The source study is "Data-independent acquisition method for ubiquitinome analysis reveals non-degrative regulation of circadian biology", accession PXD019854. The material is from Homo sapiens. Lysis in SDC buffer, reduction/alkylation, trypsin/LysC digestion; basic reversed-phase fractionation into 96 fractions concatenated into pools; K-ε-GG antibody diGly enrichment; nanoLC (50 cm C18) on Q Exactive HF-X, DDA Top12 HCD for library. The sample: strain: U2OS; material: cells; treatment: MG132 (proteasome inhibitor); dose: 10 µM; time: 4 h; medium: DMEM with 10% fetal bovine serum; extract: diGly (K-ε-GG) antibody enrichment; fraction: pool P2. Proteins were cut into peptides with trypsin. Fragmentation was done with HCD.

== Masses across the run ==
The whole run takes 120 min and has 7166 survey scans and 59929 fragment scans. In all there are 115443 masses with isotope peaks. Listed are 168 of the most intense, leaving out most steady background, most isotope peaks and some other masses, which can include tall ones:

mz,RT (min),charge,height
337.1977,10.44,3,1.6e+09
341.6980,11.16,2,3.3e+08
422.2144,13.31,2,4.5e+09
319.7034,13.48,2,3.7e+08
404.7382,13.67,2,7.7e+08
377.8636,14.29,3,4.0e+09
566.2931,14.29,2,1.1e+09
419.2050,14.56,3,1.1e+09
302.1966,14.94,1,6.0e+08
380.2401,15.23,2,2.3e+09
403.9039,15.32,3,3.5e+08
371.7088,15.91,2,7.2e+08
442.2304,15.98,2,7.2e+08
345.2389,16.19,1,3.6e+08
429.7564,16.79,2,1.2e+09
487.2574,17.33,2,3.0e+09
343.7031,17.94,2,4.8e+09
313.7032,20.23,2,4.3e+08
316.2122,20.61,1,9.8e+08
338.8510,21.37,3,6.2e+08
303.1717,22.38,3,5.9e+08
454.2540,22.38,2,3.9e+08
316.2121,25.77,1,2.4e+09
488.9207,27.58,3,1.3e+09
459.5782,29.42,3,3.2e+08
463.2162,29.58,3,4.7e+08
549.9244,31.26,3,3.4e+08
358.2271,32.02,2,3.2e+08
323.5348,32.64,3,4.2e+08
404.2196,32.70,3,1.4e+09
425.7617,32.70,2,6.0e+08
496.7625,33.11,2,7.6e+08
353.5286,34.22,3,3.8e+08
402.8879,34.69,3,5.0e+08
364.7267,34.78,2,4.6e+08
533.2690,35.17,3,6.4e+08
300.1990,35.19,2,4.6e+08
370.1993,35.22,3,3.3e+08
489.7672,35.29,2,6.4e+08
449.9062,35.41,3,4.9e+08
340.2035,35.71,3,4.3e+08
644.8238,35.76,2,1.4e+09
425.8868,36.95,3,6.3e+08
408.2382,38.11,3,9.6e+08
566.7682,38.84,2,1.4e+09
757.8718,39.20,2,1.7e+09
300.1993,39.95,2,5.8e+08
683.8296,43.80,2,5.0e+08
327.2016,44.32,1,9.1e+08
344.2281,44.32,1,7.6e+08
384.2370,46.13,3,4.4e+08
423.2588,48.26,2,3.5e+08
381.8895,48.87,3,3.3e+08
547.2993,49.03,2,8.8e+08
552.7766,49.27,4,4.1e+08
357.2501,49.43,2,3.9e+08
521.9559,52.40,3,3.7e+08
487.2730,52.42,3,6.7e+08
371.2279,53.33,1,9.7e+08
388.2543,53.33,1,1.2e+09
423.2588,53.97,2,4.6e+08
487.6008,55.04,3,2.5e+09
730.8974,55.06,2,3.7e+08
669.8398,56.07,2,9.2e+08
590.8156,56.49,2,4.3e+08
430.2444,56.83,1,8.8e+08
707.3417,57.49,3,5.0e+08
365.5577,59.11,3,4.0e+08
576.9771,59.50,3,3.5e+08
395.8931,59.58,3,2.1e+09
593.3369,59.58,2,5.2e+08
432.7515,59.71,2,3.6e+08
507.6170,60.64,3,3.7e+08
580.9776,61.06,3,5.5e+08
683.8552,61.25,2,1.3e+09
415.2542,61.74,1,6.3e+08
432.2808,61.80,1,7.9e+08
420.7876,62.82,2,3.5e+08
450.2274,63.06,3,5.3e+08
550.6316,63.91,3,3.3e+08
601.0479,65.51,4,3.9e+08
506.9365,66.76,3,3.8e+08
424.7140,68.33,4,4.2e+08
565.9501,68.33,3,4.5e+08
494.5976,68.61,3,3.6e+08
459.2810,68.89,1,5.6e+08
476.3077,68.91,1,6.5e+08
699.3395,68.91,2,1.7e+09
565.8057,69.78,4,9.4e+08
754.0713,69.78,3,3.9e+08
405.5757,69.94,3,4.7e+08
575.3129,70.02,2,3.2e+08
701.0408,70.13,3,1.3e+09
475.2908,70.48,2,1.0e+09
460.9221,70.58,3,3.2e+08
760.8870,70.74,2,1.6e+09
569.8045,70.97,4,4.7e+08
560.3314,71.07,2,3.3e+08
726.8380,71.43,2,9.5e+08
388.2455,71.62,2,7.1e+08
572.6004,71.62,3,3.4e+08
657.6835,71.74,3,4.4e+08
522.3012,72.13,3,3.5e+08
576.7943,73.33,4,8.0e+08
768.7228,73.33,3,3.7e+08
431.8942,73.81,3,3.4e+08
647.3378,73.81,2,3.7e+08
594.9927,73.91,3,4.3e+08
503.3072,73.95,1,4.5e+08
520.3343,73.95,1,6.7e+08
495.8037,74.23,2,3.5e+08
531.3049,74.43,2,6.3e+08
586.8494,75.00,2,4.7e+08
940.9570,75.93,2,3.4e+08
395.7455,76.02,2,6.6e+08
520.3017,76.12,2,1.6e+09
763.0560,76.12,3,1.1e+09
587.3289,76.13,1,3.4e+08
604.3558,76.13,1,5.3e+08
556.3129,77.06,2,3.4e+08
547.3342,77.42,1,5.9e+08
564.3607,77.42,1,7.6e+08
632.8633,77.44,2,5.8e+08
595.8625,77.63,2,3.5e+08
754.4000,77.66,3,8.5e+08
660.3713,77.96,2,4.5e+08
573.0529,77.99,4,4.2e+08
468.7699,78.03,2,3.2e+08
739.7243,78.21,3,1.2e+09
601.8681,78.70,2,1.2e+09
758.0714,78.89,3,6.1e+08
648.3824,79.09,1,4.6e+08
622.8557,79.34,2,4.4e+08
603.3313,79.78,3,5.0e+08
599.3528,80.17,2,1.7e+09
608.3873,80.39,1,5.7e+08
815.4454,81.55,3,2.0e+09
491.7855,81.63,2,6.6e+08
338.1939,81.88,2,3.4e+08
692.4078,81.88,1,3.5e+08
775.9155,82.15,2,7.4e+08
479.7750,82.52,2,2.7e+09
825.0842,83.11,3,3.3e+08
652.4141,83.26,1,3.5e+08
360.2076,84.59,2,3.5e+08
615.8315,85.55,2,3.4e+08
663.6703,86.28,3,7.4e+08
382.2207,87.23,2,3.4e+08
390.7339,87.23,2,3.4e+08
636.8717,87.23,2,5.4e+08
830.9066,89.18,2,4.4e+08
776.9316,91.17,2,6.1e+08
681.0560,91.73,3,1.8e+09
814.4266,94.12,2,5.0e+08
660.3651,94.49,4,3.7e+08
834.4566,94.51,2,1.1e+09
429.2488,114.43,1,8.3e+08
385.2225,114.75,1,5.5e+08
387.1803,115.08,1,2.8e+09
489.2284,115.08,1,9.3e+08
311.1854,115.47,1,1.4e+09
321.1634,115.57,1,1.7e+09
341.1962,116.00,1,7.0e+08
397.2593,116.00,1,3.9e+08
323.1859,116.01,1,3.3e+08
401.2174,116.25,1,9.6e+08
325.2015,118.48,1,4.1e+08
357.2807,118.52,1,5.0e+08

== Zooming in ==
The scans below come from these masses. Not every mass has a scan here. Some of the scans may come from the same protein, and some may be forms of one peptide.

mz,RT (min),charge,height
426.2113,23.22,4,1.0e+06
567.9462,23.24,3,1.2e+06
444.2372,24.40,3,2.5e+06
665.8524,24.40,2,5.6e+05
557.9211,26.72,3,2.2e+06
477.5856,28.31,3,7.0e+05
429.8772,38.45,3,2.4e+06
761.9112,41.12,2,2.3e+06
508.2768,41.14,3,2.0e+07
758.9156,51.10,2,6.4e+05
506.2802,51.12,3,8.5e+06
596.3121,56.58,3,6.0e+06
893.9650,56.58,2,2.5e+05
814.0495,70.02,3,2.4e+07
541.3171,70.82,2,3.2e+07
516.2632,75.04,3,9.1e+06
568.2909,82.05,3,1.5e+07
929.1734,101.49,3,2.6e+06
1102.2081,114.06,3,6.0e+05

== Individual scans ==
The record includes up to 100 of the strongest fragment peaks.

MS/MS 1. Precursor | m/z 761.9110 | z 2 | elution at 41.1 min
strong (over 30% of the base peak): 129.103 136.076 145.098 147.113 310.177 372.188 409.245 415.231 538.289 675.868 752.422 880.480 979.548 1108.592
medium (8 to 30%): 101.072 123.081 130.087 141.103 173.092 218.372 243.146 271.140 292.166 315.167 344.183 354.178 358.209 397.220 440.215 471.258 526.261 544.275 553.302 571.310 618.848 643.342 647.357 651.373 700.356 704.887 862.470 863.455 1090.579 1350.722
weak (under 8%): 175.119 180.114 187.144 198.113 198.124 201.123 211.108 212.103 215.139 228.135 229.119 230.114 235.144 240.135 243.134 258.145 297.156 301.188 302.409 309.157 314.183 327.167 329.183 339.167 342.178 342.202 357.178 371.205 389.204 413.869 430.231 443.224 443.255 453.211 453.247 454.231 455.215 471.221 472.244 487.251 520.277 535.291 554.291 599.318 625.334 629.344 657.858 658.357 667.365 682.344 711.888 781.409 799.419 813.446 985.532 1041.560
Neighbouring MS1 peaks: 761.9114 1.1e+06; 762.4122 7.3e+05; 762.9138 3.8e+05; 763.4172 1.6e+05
What each peak is: 101.072 [imm(Q)], 129.103 [y1-H2O], 130.087 [y1-NH3], 136.076 [imm(Y)], 145.098 [a2], 147.113 [y1], 173.092 [b2], 187.144 [int(TI-CO)], 201.123 [int(EV-CO)], 211.108 [int(EV-H2O)], 212.103 [int(QT-H2O)], 215.139 [int(TI)], 228.135 [int(VQ)], 229.119 [int(EV)], 230.114 [int(QT)], 243.134 [int(IE)], 292.166 [y2-H2O], 310.177 [y2], 314.183 [int(AK[GG])], 329.183 [int(VQT)], 339.167 [int(EVQ-H2O)], 342.202 [int(IEV)], 344.183 [int(TIE)], 354.178 [int(K[GG]E-H2O)], 357.178 [int(EVQ)], 372.188 [int(K[GG]E)], 397.220 [b3-H2O], 409.245 [y3], 415.231 [b3], 443.224 [int(AK[GG]E)], 443.255 [int(TIEV)], 453.247 [int(K[GG]EV-H2O)], 471.258 [int(K[GG]EV)], 472.244 [int(QTIE)], 520.277 [y4-H2O], 526.261 [b4-H2O], 538.289 [y4], 544.275 [b4], 599.318 [int(K[GG]EVQ)], 625.334 [b5-H2O], 643.342 [b5], 651.373 [y5], 675.868 [y10++], 752.422 [y6], 862.470 [y7-H2O], 863.455 [y7-NH3], 880.480 [y7], 979.548 [y8], 985.532 [b8], 1090.579 [y9-H2O], 1108.592 [y9], 1350.722 [y10]
Leading candidate: TAK[GG]EVQTIEVYK (prob. 99%)
From: THO complex subunit 6 (THOC6, Q86W42)

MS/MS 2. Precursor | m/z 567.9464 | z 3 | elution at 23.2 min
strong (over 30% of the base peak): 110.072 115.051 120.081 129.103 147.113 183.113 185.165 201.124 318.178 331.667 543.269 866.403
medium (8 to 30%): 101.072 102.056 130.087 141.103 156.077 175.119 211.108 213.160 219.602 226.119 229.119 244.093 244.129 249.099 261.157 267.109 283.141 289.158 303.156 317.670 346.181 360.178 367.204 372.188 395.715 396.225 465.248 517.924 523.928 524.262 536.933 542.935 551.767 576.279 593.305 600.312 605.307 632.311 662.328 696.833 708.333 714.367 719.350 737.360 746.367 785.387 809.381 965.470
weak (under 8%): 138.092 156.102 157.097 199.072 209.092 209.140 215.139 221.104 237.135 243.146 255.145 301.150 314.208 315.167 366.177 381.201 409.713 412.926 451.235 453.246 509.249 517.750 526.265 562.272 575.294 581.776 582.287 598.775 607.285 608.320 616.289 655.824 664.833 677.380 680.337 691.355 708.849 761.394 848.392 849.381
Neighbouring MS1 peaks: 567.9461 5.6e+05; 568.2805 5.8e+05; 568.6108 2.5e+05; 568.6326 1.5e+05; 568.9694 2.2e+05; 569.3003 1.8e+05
What each peak is: 101.072 [imm(Q)], 102.056 [a1], 110.072 [imm(H)], 120.081 [imm(F)], 129.103 [y1-H2O], 130.087 [y1-NH3], 147.113 [y1], 201.124 [a2], 211.108 [b2-H2O], 229.119 [b2], 243.146 [y2-H2O], 244.129 [y2-NH3], 261.157 [y2], 301.150 [y3-NH3], 318.178 [y3], 360.178 [b5-H2O++], 366.177 [int(EHV)], 409.713 [b6-H2O++], 453.246 [b3-H2O], 465.248 [y4], 509.249 [int(K[GG]EH)], 551.767 [y10++], 562.272 [p-NH3+++], 576.279 [y5-NH3], 582.287 [b4-H2O], 593.305 [y5], 607.285 [y11-H2O++], 608.320 [int(VK[GG]EH)], 616.289 [y11++], 708.333 [y6], 719.350 [b5-H2O], 737.360 [b5], 809.381 [y7], 848.392 [y8-H2O], 849.381 [y8-NH3], 866.403 [y8], 965.470 [y9]
Leading candidate: EVK[GG]EHVGTDQFGNK (prob. 99%)
From: NADH dehydrogenase [ubiquinone] 1 alpha subcomplex assembly factor 2 (NDUFAF2, Q8N183)

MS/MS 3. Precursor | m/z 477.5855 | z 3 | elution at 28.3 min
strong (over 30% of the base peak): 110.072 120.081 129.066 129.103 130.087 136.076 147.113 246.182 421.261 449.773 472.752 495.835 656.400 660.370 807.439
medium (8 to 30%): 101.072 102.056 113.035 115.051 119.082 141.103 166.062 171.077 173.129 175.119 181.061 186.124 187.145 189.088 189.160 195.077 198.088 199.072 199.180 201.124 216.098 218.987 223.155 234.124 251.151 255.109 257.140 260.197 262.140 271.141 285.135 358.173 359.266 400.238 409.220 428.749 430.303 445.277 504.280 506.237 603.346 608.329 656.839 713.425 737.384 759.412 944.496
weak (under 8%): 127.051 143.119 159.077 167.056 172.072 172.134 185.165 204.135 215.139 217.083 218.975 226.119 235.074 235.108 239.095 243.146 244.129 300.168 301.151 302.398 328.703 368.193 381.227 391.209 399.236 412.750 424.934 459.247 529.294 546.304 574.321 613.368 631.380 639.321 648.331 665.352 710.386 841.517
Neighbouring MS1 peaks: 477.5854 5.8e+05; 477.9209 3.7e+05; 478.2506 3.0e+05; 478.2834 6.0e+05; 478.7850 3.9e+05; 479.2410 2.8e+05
What each peak is: 110.072 [imm(H)], 120.081 [imm(F)], 129.103 [y1-H2O], 130.087 [y1-NH3], 147.113 [y1], 198.088 [b2-H2O], 199.072 [b2-NH3], 216.098 [b2], 244.129 [y2-H2O], 255.109 [b3-H2O], 262.140 [y2], 399.236 [int(GVK[GG])], 409.220 [int(GTIH)], 472.752 [y7++], 504.280 [y3], 529.294 [y8++], 546.304 [int(FGVK[GG])], 603.346 [y4], 608.329 [y10++], 656.839 [y11-NH3++], 660.370 [y5], 665.352 [y11++], 807.439 [y6], 944.496 [y7]
Leading candidate: TNGTIHFGVK[GG]DK (prob. 99%)
From: Sterile alpha motif domain-containing protein 9-like (SAMD9L, Q8IVG5) (or a close relative)

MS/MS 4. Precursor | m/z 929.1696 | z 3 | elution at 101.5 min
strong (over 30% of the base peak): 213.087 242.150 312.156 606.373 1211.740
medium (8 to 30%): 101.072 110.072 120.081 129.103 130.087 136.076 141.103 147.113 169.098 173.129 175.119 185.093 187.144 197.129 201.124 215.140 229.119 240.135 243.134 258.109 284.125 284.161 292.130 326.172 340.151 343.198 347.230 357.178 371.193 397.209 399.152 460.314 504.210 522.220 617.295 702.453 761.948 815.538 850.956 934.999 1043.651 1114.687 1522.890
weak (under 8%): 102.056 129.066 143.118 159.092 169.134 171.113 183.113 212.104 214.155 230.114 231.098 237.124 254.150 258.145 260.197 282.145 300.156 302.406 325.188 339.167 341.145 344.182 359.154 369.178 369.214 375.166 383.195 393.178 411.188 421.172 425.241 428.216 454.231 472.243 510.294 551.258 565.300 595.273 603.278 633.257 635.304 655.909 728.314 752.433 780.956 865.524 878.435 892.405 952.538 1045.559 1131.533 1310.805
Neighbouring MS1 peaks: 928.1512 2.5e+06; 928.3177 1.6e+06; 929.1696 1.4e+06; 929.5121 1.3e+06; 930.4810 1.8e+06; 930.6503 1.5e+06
What each peak is: 101.072 [a2], 102.056 [imm(E)], 129.066 [b2], 129.103 [y1-H2O], 130.087 [y1-NH3], 136.076 [imm(Y)], 147.113 [y1], 214.155 [a3], 240.135 [int(VAS-H2O)], 242.150 [b3], 258.145 [int(VAS)], 260.197 [y2], 282.145 [int(EVA-H2O)], 284.125 [int(PAD)], 300.156 [int(EVA)], 312.156 [int(PDV)], 326.172 [int(LPD)], 339.167 [int(QEV-H2O)], 343.198 [a4], 344.182 [int(IET)], 347.230 [y3], 357.178 [int(QEV)], 369.214 [int(ASLP)], 371.193 [b4], 375.166 [int(TYQ-H2O)], 383.195 [int(DVPA)], 393.178 [int(TYQ)], 397.209 [int(PADL)], 421.172 [int(YQE)], 425.241 [int(LPDV)], 428.216 [int(QEVA)], 454.231 [b5-H2O], 460.314 [y4], 472.243 [b5], 510.294 [int(PADLL)], 522.220 [int(ETYQ)], 595.273 [int(PDVPAD)], 606.373 [y10++], 617.295 [b6-H2O], 635.304 [b6], 655.909 [y11++], 702.453 [y5], 752.433 [int(PADLLK[GG])], 761.948 [y13++], 815.538 [y6], 892.405 [b8], 1043.651 [y8], 1114.687 [y9], 1131.533 [b11-H2O], 1211.740 [y10], 1310.805 [y11], 1522.890 [y13]
Leading candidate: GAIETYQEVASLPDVPADLLK[GG]LSLK at M+1 (prob. 90%)
From: Aspartyl/asparaginyl beta-hydroxylase (ASPH, Q12797)

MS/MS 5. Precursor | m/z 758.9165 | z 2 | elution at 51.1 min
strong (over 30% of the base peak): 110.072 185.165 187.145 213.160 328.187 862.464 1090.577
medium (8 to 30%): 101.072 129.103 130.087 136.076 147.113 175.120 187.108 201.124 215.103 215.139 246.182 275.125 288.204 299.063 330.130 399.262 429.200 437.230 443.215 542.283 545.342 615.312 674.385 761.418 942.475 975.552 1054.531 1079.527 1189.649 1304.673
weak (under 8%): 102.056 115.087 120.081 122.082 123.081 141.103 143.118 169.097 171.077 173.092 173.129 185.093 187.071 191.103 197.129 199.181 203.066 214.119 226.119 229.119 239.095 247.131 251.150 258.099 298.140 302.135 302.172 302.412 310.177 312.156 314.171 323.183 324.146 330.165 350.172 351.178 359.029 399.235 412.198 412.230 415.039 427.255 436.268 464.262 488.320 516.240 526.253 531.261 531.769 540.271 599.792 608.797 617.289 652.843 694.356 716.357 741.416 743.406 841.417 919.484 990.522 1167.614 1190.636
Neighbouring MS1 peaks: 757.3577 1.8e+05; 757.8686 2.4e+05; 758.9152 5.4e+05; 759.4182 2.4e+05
What each peak is: 102.056 [imm(E)], 129.103 [y1-H2O], 130.087 [y1-NH3], 147.113 [y1], 185.165 [a2], 187.071 [int(EG)], 187.108 [int(VD-CO)], 187.145 [int(LT-CO)], 197.129 [int(LT-H2O)], 201.124 [int(N[Deamidated]L-CO)], 213.160 [b2], 215.103 [int(VD)], 215.139 [int(LT)], 229.119 [int(N[Deamidated]L)], 246.182 [y2], 302.172 [int(LTS)], 310.177 [b3-H2O], 312.156 [int(N[Deamidated]LT-H2O)], 314.171 [int(VDV)], 328.187 [b3], 330.130 [int(DVN[Deamidated])], 330.165 [int(N[Deamidated]LT)], 399.235 [int(GK[GG]V)], 399.262 [a4], 427.255 [b4], 429.200 [int(VDVN[Deamidated])], 443.215 [int(DVN[Deamidated]L)], 488.320 [y3], 516.240 [int(SEGK[GG])], 542.283 [b5], 545.342 [y4], 652.843 [y11++], 674.385 [y5], 743.406 [y6-H2O], 761.418 [y6], 862.464 [y7], 975.552 [y8], 1090.577 [y9], 1189.649 [y10], 1304.673 [y11]
Leading candidate: IVDVN[Deamidated]LTSEGK[GG]VK (prob. 90%)
From: Transmembrane 9 superfamily member 3 (TM9SF3, Q9HD45)

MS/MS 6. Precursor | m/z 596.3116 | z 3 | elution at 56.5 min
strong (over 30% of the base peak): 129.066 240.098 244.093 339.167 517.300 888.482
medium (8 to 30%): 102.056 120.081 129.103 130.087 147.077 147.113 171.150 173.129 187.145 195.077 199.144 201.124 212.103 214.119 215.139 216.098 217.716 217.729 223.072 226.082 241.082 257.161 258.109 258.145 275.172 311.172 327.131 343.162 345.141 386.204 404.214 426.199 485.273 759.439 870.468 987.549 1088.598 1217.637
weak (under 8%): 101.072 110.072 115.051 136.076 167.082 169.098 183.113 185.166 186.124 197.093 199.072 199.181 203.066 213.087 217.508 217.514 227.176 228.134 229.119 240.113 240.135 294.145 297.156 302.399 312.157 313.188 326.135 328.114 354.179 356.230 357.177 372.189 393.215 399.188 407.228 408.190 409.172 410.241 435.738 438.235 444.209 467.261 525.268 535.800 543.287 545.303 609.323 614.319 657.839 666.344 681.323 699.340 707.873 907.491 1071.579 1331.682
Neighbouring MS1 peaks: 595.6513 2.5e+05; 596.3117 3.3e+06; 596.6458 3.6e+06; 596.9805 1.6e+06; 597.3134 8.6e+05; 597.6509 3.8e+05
What each peak is: 101.072 [imm(Q)], 102.056 [a1], 129.103 [y1-H2O], 130.087 [y1-NH3], 147.113 [y1], 171.150 [int(VV-CO)], 173.129 [int(TV-CO)], 183.113 [int(TV-H2O)], 186.124 [int(VN-CO)], 199.144 [int(VV)], 201.124 [int(TV)], 214.119 [int(VN)], 216.098 [int(NE-CO)], 226.082 [int(NE-H2O)], 228.134 [int(QV)], 229.119 [int(VE)], 240.098 [b2-H2O], 241.082 [b2-NH3], 244.093 [int(NE)], 257.161 [y2-H2O], 258.109 [b2], 258.145 [y2-NH3], 275.172 [y2], 313.188 [int(VVN)], 327.131 [int(NET-H2O)], 339.167 [b3-H2O], 343.162 [int(VNE)], 345.141 [int(NET)], 354.179 [int(EK[GG]-H2O)], 356.230 [int(K[GG]L)], 357.177 [b3], 372.189 [int(EK[GG])], 386.204 [y3-H2O], 404.214 [y3], 435.738 [y6-H2O++], 438.235 [b4-H2O], 444.209 [int(VNET)], 485.273 [y7-H2O++], 517.300 [y4], 535.800 [y8-H2O++], 609.323 [y9++], 614.319 [int(EK[GG]LE)], 666.344 [y10++], 681.323 [b6-H2O], 759.439 [y5], 870.468 [y6-H2O], 888.482 [y6], 987.549 [y7], 1071.579 [y8-NH3], 1088.598 [y8], 1217.637 [y9], 1331.682 [y10]
Leading candidate: EQVVNETVEK[GG]LEQK (prob. 99%)
From: Next to BRCA1 gene 1 protein (NBR1, Q14596)

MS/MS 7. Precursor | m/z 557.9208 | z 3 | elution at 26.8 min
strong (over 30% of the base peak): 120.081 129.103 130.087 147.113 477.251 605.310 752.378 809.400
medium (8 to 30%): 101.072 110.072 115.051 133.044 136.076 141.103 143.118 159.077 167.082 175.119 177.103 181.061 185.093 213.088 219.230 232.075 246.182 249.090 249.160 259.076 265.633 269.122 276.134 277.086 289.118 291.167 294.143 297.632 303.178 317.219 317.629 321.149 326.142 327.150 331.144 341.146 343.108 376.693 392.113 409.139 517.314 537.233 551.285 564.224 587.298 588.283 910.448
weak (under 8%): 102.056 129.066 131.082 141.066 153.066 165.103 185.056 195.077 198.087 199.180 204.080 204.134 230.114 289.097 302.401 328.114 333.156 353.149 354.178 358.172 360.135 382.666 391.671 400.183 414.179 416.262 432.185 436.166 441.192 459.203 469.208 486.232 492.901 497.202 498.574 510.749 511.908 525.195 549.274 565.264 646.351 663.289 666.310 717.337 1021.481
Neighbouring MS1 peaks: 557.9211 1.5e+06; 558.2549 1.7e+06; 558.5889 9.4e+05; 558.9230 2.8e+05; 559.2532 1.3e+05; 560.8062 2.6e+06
What each peak is: 101.072 [imm(Q)], 102.056 [imm(E)], 120.081 [imm(F)], 129.103 [y1-H2O], 130.087 [y1-NH3], 131.082 [int(TG-CO)], 133.044 [imm(C(cam))], 141.066 [int(TG-H2O)], 147.113 [y1], 159.077 [int(TG)], 204.080 [int(C[Carbamidomethyl]A-CO)], 213.088 [b2-CH4SO], 230.114 [int(QT)], 232.075 [int(C[Carbamidomethyl]A)], 246.182 [y2], 249.090 [a2], 259.076 [b2-H2O], 276.134 [int(FQ)], 277.086 [b2], 289.097 [int(QC[Carbamidomethyl])], 317.219 [y3], 317.629 [b4++], 328.114 [b3-CH4SO], 331.144 [int(C[Carbamidomethyl]AV)], 333.156 [int(GFQ)], 358.172 [int(DK[GG])], 360.135 [int(QC[Carbamidomethyl]A)], 376.693 [y6++], 392.113 [b3], 432.185 [b6++], 436.166 [int(FQC[Carbamidomethyl])], 459.203 [int(QC[Carbamidomethyl]AV)], 477.251 [y4], 486.232 [int(DK[GG]Q)], 510.749 [y9-H2O++], 588.283 [y5-NH3], 605.310 [y5], 752.378 [y6], 809.400 [y7], 910.448 [y8], 1021.481 [y9-NH3]
Leading candidate: M[Oxidation]EDK[GG]QTGFQC[Carbamidomethyl]AVK (prob. 99%)
From: Mitogen-activated protein kinase kinase kinase 14 (MAP3K14, Q99558)

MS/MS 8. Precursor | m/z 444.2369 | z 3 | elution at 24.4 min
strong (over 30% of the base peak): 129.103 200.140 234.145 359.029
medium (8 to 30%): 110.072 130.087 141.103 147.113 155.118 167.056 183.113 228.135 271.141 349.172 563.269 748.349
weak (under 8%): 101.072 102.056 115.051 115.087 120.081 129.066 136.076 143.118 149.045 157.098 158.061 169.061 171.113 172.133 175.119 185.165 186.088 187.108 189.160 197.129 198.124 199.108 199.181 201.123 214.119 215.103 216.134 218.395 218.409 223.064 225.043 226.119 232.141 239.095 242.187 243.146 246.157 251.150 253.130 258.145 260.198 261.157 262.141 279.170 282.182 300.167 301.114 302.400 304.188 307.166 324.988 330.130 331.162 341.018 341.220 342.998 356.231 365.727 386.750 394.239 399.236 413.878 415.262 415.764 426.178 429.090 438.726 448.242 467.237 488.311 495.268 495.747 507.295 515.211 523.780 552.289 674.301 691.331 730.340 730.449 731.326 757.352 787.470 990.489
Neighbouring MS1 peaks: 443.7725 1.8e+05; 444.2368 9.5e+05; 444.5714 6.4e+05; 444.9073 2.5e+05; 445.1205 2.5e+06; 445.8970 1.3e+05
What each peak is: 101.072 [imm(Q)], 129.103 [y1-H2O], 130.087 [y1-NH3], 147.113 [y1], 200.140 [a2], 216.134 [y2-H2O], 228.135 [b2], 234.145 [y2], 301.114 [int(GQD)], 330.130 [int(DVD)], 331.162 [y3-H2O], 341.220 [b3], 349.172 [y3], 448.242 [y4], 495.747 [y8++], 552.289 [y9++], 563.269 [y5], 674.301 [y6-NH3], 691.331 [y6], 730.340 [y7-H2O], 731.326 [y7-NH3], 748.349 [y7], 990.489 [y8]
Leading candidate: NILK[GG]GQDVDSK (prob. 99%)
From: Sterile alpha motif domain-containing protein 9-like (SAMD9L, Q8IVG5)

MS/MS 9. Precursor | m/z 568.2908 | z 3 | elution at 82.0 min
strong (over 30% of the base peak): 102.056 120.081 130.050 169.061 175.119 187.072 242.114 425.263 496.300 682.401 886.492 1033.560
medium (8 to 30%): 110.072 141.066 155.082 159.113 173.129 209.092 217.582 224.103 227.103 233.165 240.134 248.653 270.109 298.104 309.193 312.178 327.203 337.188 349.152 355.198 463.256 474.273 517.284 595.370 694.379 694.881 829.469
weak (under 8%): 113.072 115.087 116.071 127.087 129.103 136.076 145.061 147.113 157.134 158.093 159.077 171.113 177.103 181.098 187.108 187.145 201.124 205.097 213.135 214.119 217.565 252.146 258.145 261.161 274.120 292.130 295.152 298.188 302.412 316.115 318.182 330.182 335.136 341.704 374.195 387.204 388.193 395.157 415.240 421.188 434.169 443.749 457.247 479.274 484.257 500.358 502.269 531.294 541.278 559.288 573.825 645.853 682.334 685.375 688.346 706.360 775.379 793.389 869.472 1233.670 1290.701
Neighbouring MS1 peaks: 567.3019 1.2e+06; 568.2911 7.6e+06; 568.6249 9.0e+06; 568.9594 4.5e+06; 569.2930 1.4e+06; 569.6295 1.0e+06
What each peak is: 102.056 [a1], 110.072 [imm(H)], 120.081 [imm(F)], 127.087 [int(PG-CO)], 145.061 [int(GS)], 155.082 [int(PG)], 158.093 [y1-NH3], 159.077 [a2], 159.113 [int(SV-CO)], 169.061 [b2-H2O], 171.113 [int(VA)], 173.129 [int(SL-CO)], 175.119 [y1], 177.103 [int(FG-CO)], 187.072 [b2], 187.108 [int(SV)], 201.124 [int(SL)], 205.097 [int(FG)], 209.092 [int(EP-H2O)], 213.135 [y3++], 224.103 [int(PGS-H2O)], 227.103 [int(EP)], 233.165 [int(LF-CO)], 240.134 [int(GSL-H2O)], 242.114 [int(PGS)], 248.653 [y4++], 258.145 [int(GSL)], 261.161 [int(LF)], 274.120 [int(GFS-H2O)], 292.130 [int(GFS)], 295.152 [y2-NH3], 298.104 [b3-H2O], 298.188 [y5++], 312.178 [y2], 316.115 [b3], 318.182 [int(LFG)], 341.704 [y6++], 355.198 [int(PGSL)], 395.157 [b4-H2O], 415.240 [y7++], 425.263 [y3], 443.749 [y8++], 463.256 [y13+++], 479.274 [y4-NH3], 496.300 [y4], 502.269 [int(PGSLF)], 517.284 [y9++], 559.288 [int(PGSLFG)], 573.825 [y10++], 595.370 [y5], 645.853 [y12++], 682.401 [y6], 685.375 [y13-H2O++], 694.379 [y13++], 694.881 [y13++ 13C], 829.469 [y7], 869.472 [y8-NH3], 886.492 [y8], 1033.560 [y9], 1233.670 [y11], 1290.701 [y12]
Leading candidate: EGEPGSLFGFSVALHR (prob. 99%)
From: Integrin alpha-7 (ITGA7, Q13683)

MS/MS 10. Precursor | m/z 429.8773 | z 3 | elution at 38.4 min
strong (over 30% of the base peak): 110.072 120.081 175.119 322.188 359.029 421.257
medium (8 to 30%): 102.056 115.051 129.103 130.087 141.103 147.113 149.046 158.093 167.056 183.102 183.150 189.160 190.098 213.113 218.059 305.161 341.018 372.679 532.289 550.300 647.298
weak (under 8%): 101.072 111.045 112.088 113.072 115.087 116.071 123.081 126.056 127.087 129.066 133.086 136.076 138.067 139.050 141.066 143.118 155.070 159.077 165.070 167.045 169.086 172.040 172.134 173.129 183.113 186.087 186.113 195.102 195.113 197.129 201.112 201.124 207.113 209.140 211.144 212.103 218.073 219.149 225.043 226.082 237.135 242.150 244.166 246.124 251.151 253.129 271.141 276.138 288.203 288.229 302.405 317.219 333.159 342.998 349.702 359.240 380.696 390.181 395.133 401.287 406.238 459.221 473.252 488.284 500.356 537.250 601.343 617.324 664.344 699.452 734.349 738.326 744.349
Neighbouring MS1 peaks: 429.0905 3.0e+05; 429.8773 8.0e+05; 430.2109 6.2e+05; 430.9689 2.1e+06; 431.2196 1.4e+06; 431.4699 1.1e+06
What each peak is: 102.056 [imm(E)], 112.088 [imm(R-NH3)], 120.081 [imm(F)], 158.093 [y1-NH3], 175.119 [y1], 305.161 [y2-NH3], 322.188 [y2], 390.181 [b2], 421.257 [y3], 473.252 [b3-CH4SO], 532.289 [y4-H2O], 537.250 [b3], 550.300 [y4], 664.344 [y5], 734.349 [y6-NH3], 738.326 [b5]
Leading candidate: M[Oxidation]K[GG]FSNEVFR (prob. 99%)
From: Sterile alpha motif domain-containing protein 9-like (SAMD9L, Q8IVG5) (or a close relative)

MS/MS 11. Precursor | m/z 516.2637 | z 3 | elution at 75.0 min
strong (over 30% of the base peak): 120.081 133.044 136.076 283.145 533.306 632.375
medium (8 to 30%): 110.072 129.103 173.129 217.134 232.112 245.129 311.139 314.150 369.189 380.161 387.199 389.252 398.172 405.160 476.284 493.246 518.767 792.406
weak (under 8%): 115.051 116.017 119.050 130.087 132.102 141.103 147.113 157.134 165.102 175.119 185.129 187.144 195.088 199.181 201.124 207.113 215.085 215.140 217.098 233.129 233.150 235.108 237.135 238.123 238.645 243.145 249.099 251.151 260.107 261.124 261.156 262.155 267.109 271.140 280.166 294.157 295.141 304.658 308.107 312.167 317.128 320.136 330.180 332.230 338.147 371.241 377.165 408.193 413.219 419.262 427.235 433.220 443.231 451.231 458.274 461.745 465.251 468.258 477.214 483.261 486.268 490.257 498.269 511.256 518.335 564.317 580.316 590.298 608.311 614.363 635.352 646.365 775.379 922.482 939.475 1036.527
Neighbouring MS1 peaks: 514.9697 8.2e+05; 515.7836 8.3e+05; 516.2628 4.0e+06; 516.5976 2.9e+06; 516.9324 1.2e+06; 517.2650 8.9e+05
What each peak is: 120.081 [imm(F)], 129.103 [y1-H2O], 130.087 [y1-NH3], 133.044 [imm(C(cam))], 136.076 [imm(Y)], 147.113 [y1], 173.129 [int(SL-CO)], 201.124 [int(SL)], 207.113 [int(FS-CO)], 217.098 [int(FS-H2O)], 217.134 [int(PF-CO)], 232.112 [int(C[Carbamidomethyl]V-CO)], 235.108 [int(FS)], 238.645 [y3++], 245.129 [int(PF)], 260.107 [int(C[Carbamidomethyl]V)], 283.145 [a2], 308.107 [int(FC[Carbamidomethyl])], 311.139 [b2], 312.167 [int(SK[GG]-H2O)], 317.128 [int(C[Carbamidomethyl]VG)], 330.180 [int(SK[GG])], 369.189 [int(GSK[GG]-H2O)], 371.241 [y2-H2O], 380.161 [b3-H2O], 387.199 [int(GSK[GG])], 389.252 [y2], 398.172 [b3], 405.160 [int(PFC[Carbamidomethyl])], 458.274 [y3-H2O], 476.284 [y3], 483.261 [a4], 486.268 [int(VGSK[GG])], 493.246 [b4-H2O], 511.256 [b4], 518.767 [y8++], 533.306 [y4], 580.316 [a5], 590.298 [b5-H2O], 608.311 [b5], 614.363 [y5-H2O], 632.375 [y5], 775.379 [y6-NH3], 792.406 [y6], 939.475 [y7], 1036.527 [y8]
Leading candidate: YFSLPFC[Carbamidomethyl]VGSK[GG]K (prob. 99%)
From: Transmembrane 9 superfamily member 3 (TM9SF3, Q9HD45)

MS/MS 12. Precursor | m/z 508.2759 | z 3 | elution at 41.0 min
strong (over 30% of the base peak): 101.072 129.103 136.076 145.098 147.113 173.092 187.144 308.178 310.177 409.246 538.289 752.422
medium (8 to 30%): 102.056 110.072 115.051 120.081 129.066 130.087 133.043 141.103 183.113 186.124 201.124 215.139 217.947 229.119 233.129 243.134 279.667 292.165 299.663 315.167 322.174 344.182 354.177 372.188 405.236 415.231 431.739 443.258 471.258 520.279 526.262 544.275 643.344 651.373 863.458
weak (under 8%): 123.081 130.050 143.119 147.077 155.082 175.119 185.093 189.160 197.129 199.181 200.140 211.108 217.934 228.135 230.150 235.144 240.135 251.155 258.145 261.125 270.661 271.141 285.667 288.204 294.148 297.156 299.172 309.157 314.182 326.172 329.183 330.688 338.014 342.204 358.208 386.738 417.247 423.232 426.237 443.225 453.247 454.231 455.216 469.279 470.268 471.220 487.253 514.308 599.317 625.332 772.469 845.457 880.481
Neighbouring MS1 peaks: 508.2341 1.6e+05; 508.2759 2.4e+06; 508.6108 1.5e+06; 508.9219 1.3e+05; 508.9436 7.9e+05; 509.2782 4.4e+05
The same neutral mass as scan 1, at another charge and at about the same time. Recurring here: that scan's b5, y1, y2, y3, y4, y5, y6 and y7.
What each peak is: 101.072 [imm(Q)], 102.056 [imm(E)], 129.103 [y1-H2O], 130.087 [y1-NH3], 136.076 [imm(Y)], 145.098 [a2], 147.077 [y2-NH3++], 147.113 [y1], 155.082 [b2-H2O], 173.092 [b2], 187.144 [int(TI-CO)], 197.129 [int(TI-H2O)], 200.140 [int(VQ-CO)], 201.124 [int(EV-CO)], 211.108 [int(EV-H2O)], 215.139 [int(TI)], 228.135 [int(VQ)], 229.119 [int(EV)], 243.134 [int(IE)], 292.165 [y2-H2O], 310.177 [y2], 314.182 [int(AK[GG])], 322.174 [b5++], 326.172 [int(TIE-H2O)], 329.183 [int(VQT)], 342.204 [int(IEV)], 344.182 [int(TIE)], 354.177 [int(K[GG]E-H2O)], 372.188 [int(K[GG]E)], 409.246 [y3], 415.231 [b3], 431.739 [y7-H2O++], 443.225 [int(AK[GG]E)], 453.247 [int(K[GG]EV-H2O)], 471.258 [int(K[GG]EV)], 520.279 [y4-H2O], 526.262 [b4-H2O], 538.289 [y4], 544.275 [b4], 599.317 [int(K[GG]EVQ)], 625.332 [b5-H2O], 643.344 [b5], 651.373 [y5], 752.422 [y6], 863.458 [y7-NH3], 880.481 [y7]
Leading candidate: TAK[GG]EVQTIEVYK (prob. 99%)
From: THO complex subunit 6 (THOC6, Q86W42)

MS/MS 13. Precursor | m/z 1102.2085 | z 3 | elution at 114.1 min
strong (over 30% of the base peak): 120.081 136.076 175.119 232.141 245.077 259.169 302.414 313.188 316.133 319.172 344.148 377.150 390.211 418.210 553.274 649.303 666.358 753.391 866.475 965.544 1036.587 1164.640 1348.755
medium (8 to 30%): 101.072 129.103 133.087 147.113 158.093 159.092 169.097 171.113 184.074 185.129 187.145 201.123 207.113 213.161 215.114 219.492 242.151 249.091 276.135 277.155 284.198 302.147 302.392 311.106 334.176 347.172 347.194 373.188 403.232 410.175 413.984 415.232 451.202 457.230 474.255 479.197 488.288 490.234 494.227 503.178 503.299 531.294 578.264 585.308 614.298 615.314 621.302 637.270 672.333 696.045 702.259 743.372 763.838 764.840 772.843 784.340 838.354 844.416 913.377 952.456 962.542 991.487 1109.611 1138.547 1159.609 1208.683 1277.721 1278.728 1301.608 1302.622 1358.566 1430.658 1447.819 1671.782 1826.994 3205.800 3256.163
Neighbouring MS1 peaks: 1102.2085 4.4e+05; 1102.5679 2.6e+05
What each peak is: no ion series assigned
Leading candidate: unassigned

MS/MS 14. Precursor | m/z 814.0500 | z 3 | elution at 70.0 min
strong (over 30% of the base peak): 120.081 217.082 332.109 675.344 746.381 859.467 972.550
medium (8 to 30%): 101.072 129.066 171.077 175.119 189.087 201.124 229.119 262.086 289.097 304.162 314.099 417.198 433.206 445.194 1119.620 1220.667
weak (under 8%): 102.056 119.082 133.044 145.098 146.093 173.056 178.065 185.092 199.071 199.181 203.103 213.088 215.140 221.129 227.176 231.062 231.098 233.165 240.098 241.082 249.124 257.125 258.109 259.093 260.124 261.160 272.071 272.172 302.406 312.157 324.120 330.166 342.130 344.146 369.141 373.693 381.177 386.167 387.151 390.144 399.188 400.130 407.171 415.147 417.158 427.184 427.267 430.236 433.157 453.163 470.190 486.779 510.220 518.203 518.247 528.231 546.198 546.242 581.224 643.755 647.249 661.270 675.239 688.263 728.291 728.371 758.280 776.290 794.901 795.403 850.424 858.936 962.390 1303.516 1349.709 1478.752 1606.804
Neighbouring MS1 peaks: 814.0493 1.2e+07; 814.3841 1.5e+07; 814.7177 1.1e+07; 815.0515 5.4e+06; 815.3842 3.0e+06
What each peak is: 101.072 [imm(Q)], 102.056 [imm(E)], 120.081 [imm(F)], 133.044 [imm(C(cam))], 175.119 [y1], 189.087 [a2], 199.071 [b2-H2O], 199.181 [int(LL-CO)], 201.124 [int(DL-CO)], 203.103 [int(ET-CO)], 213.088 [int(ET-H2O)], 215.140 [int(LT)], 217.082 [b2], 221.129 [int(TF-CO)], 227.176 [int(LL)], 229.119 [int(DL)], 231.062 [int(DD)], 231.098 [int(ET)], 233.165 [int(FL-CO)], 240.098 [int(QE-H2O)], 241.082 [int(EE-H2O)], 249.124 [int(TF)], 257.125 [int(QQ)], 258.109 [int(QE)], 259.093 [int(EE)], 261.160 [int(FL)], 262.086 [int(TC[Carbamidomethyl])], 289.097 [int(C[Carbamidomethyl]Q)], 304.162 [y2], 312.157 [int(DLT-H2O)], 314.099 [b3-H2O], 330.166 [int(DLT)], 332.109 [b3], 344.146 [int(DDL)], 369.141 [int(QEE-H2O)], 373.693 [y5++], 386.167 [int(QQE)], 387.151 [int(QEE)], 390.144 [int(TC[Carbamidomethyl]Q)], 417.158 [int(C[Carbamidomethyl]QQ)], 417.198 [a4], 427.184 [b4-H2O], 427.267 [int(LAK[GG])], 430.236 [y6++], 433.206 [y3], 445.194 [b4], 486.779 [y7++], 518.203 [int(TC[Carbamidomethyl]QQ)], 518.247 [a5], 528.231 [b5-H2O], 546.198 [int(C[Carbamidomethyl]QQE)], 546.242 [b5], 675.344 [y4], 688.263 [b6-H2O], 728.371 [y5-H2O], 746.381 [y5], 794.901 [y12-H2O++], 795.403 [y12-NH3++], 858.936 [y13-H2O++], 859.467 [y6], 962.390 [b8], 972.550 [y7], 1119.620 [y8], 1220.667 [y9], 1303.516 [b11-H2O], 1349.709 [y10], 1478.752 [y11], 1606.804 [y12]
Leading candidate: TDDLTC[Carbamidomethyl]QQEETFLLAK[GG]EER (prob. 99%)
From: Next to BRCA1 gene 1 protein (NBR1, Q14596)

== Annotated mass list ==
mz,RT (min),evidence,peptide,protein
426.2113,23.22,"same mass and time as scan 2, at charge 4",EVK[GG]EHVGTDQFGNK,NDUFAF2
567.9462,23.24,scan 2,EVK[GG]EHVGTDQFGNK,NDUFAF2
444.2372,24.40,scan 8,NILK[GG]GQDVDSK,SAMD9L
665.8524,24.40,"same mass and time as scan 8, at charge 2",NILK[GG]GQDVDSK,SAMD9L
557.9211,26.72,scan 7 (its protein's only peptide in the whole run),M[Oxidation]EDK[GG]QTGFQC[Carbamidomethyl]AVK,MAP3K14 (rests on one peptide)
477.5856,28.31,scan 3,TNGTIHFGVK[GG]DK,SAMD9L (or a close relative)
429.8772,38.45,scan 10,M[Oxidation]K[GG]FSNEVFR,SAMD9L (or a close relative)
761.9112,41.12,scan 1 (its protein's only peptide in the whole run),TAK[GG]EVQTIEVYK,THOC6 (rests on one peptide)
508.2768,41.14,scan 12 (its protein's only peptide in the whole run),TAK[GG]EVQTIEVYK,THOC6 (rests on one peptide)
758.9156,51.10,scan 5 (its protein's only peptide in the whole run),IVDVN[Deamidated]LTSEGK[GG]VK,TM9SF3 (rests on one peptide)
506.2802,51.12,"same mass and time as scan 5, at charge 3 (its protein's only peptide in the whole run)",IVDVN[Deamidated]LTSEGK[GG]VK,TM9SF3 (rests on one peptide)
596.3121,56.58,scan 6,EQVVNETVEK[GG]LEQK,NBR1
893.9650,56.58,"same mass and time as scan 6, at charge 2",EQVVNETVEK[GG]LEQK,NBR1
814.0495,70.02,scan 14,TDDLTC[Carbamidomethyl]QQEETFLLAK[GG]EER,NBR1
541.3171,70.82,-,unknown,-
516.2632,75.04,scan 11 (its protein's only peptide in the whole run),YFSLPFC[Carbamidomethyl]VGSK[GG]K,TM9SF3 (rests on one peptide)
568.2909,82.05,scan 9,EGEPGSLFGFSVALHR,ITGA7
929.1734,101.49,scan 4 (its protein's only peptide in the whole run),GAIETYQEVASLPDVPADLLK[GG]LSLK at M+1,ASPH (rests on one peptide)
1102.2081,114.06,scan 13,unknown,-

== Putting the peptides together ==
- Scans 3, 8 and 10: 3 peptides of Sterile alpha motif domain-containing protein 9-like (SAMD9L, Q8IVG5). These scans cover residues 215-223, 233-244 and 907-917 of its 1584 residues. 2 of the peptides could also come from a close relative.
- Scans 5 and 11: 2 peptides of Transmembrane 9 superfamily member 3 (TM9SF3, Q9HD45). These scans cover residues 60-71 and 170-182 of its 589 residues.
- Scans 6 and 14: 2 peptides of Next to BRCA1 gene 1 protein (NBR1, Q14596). These scans cover residues 163-176 and 500-518 of its 966 residues.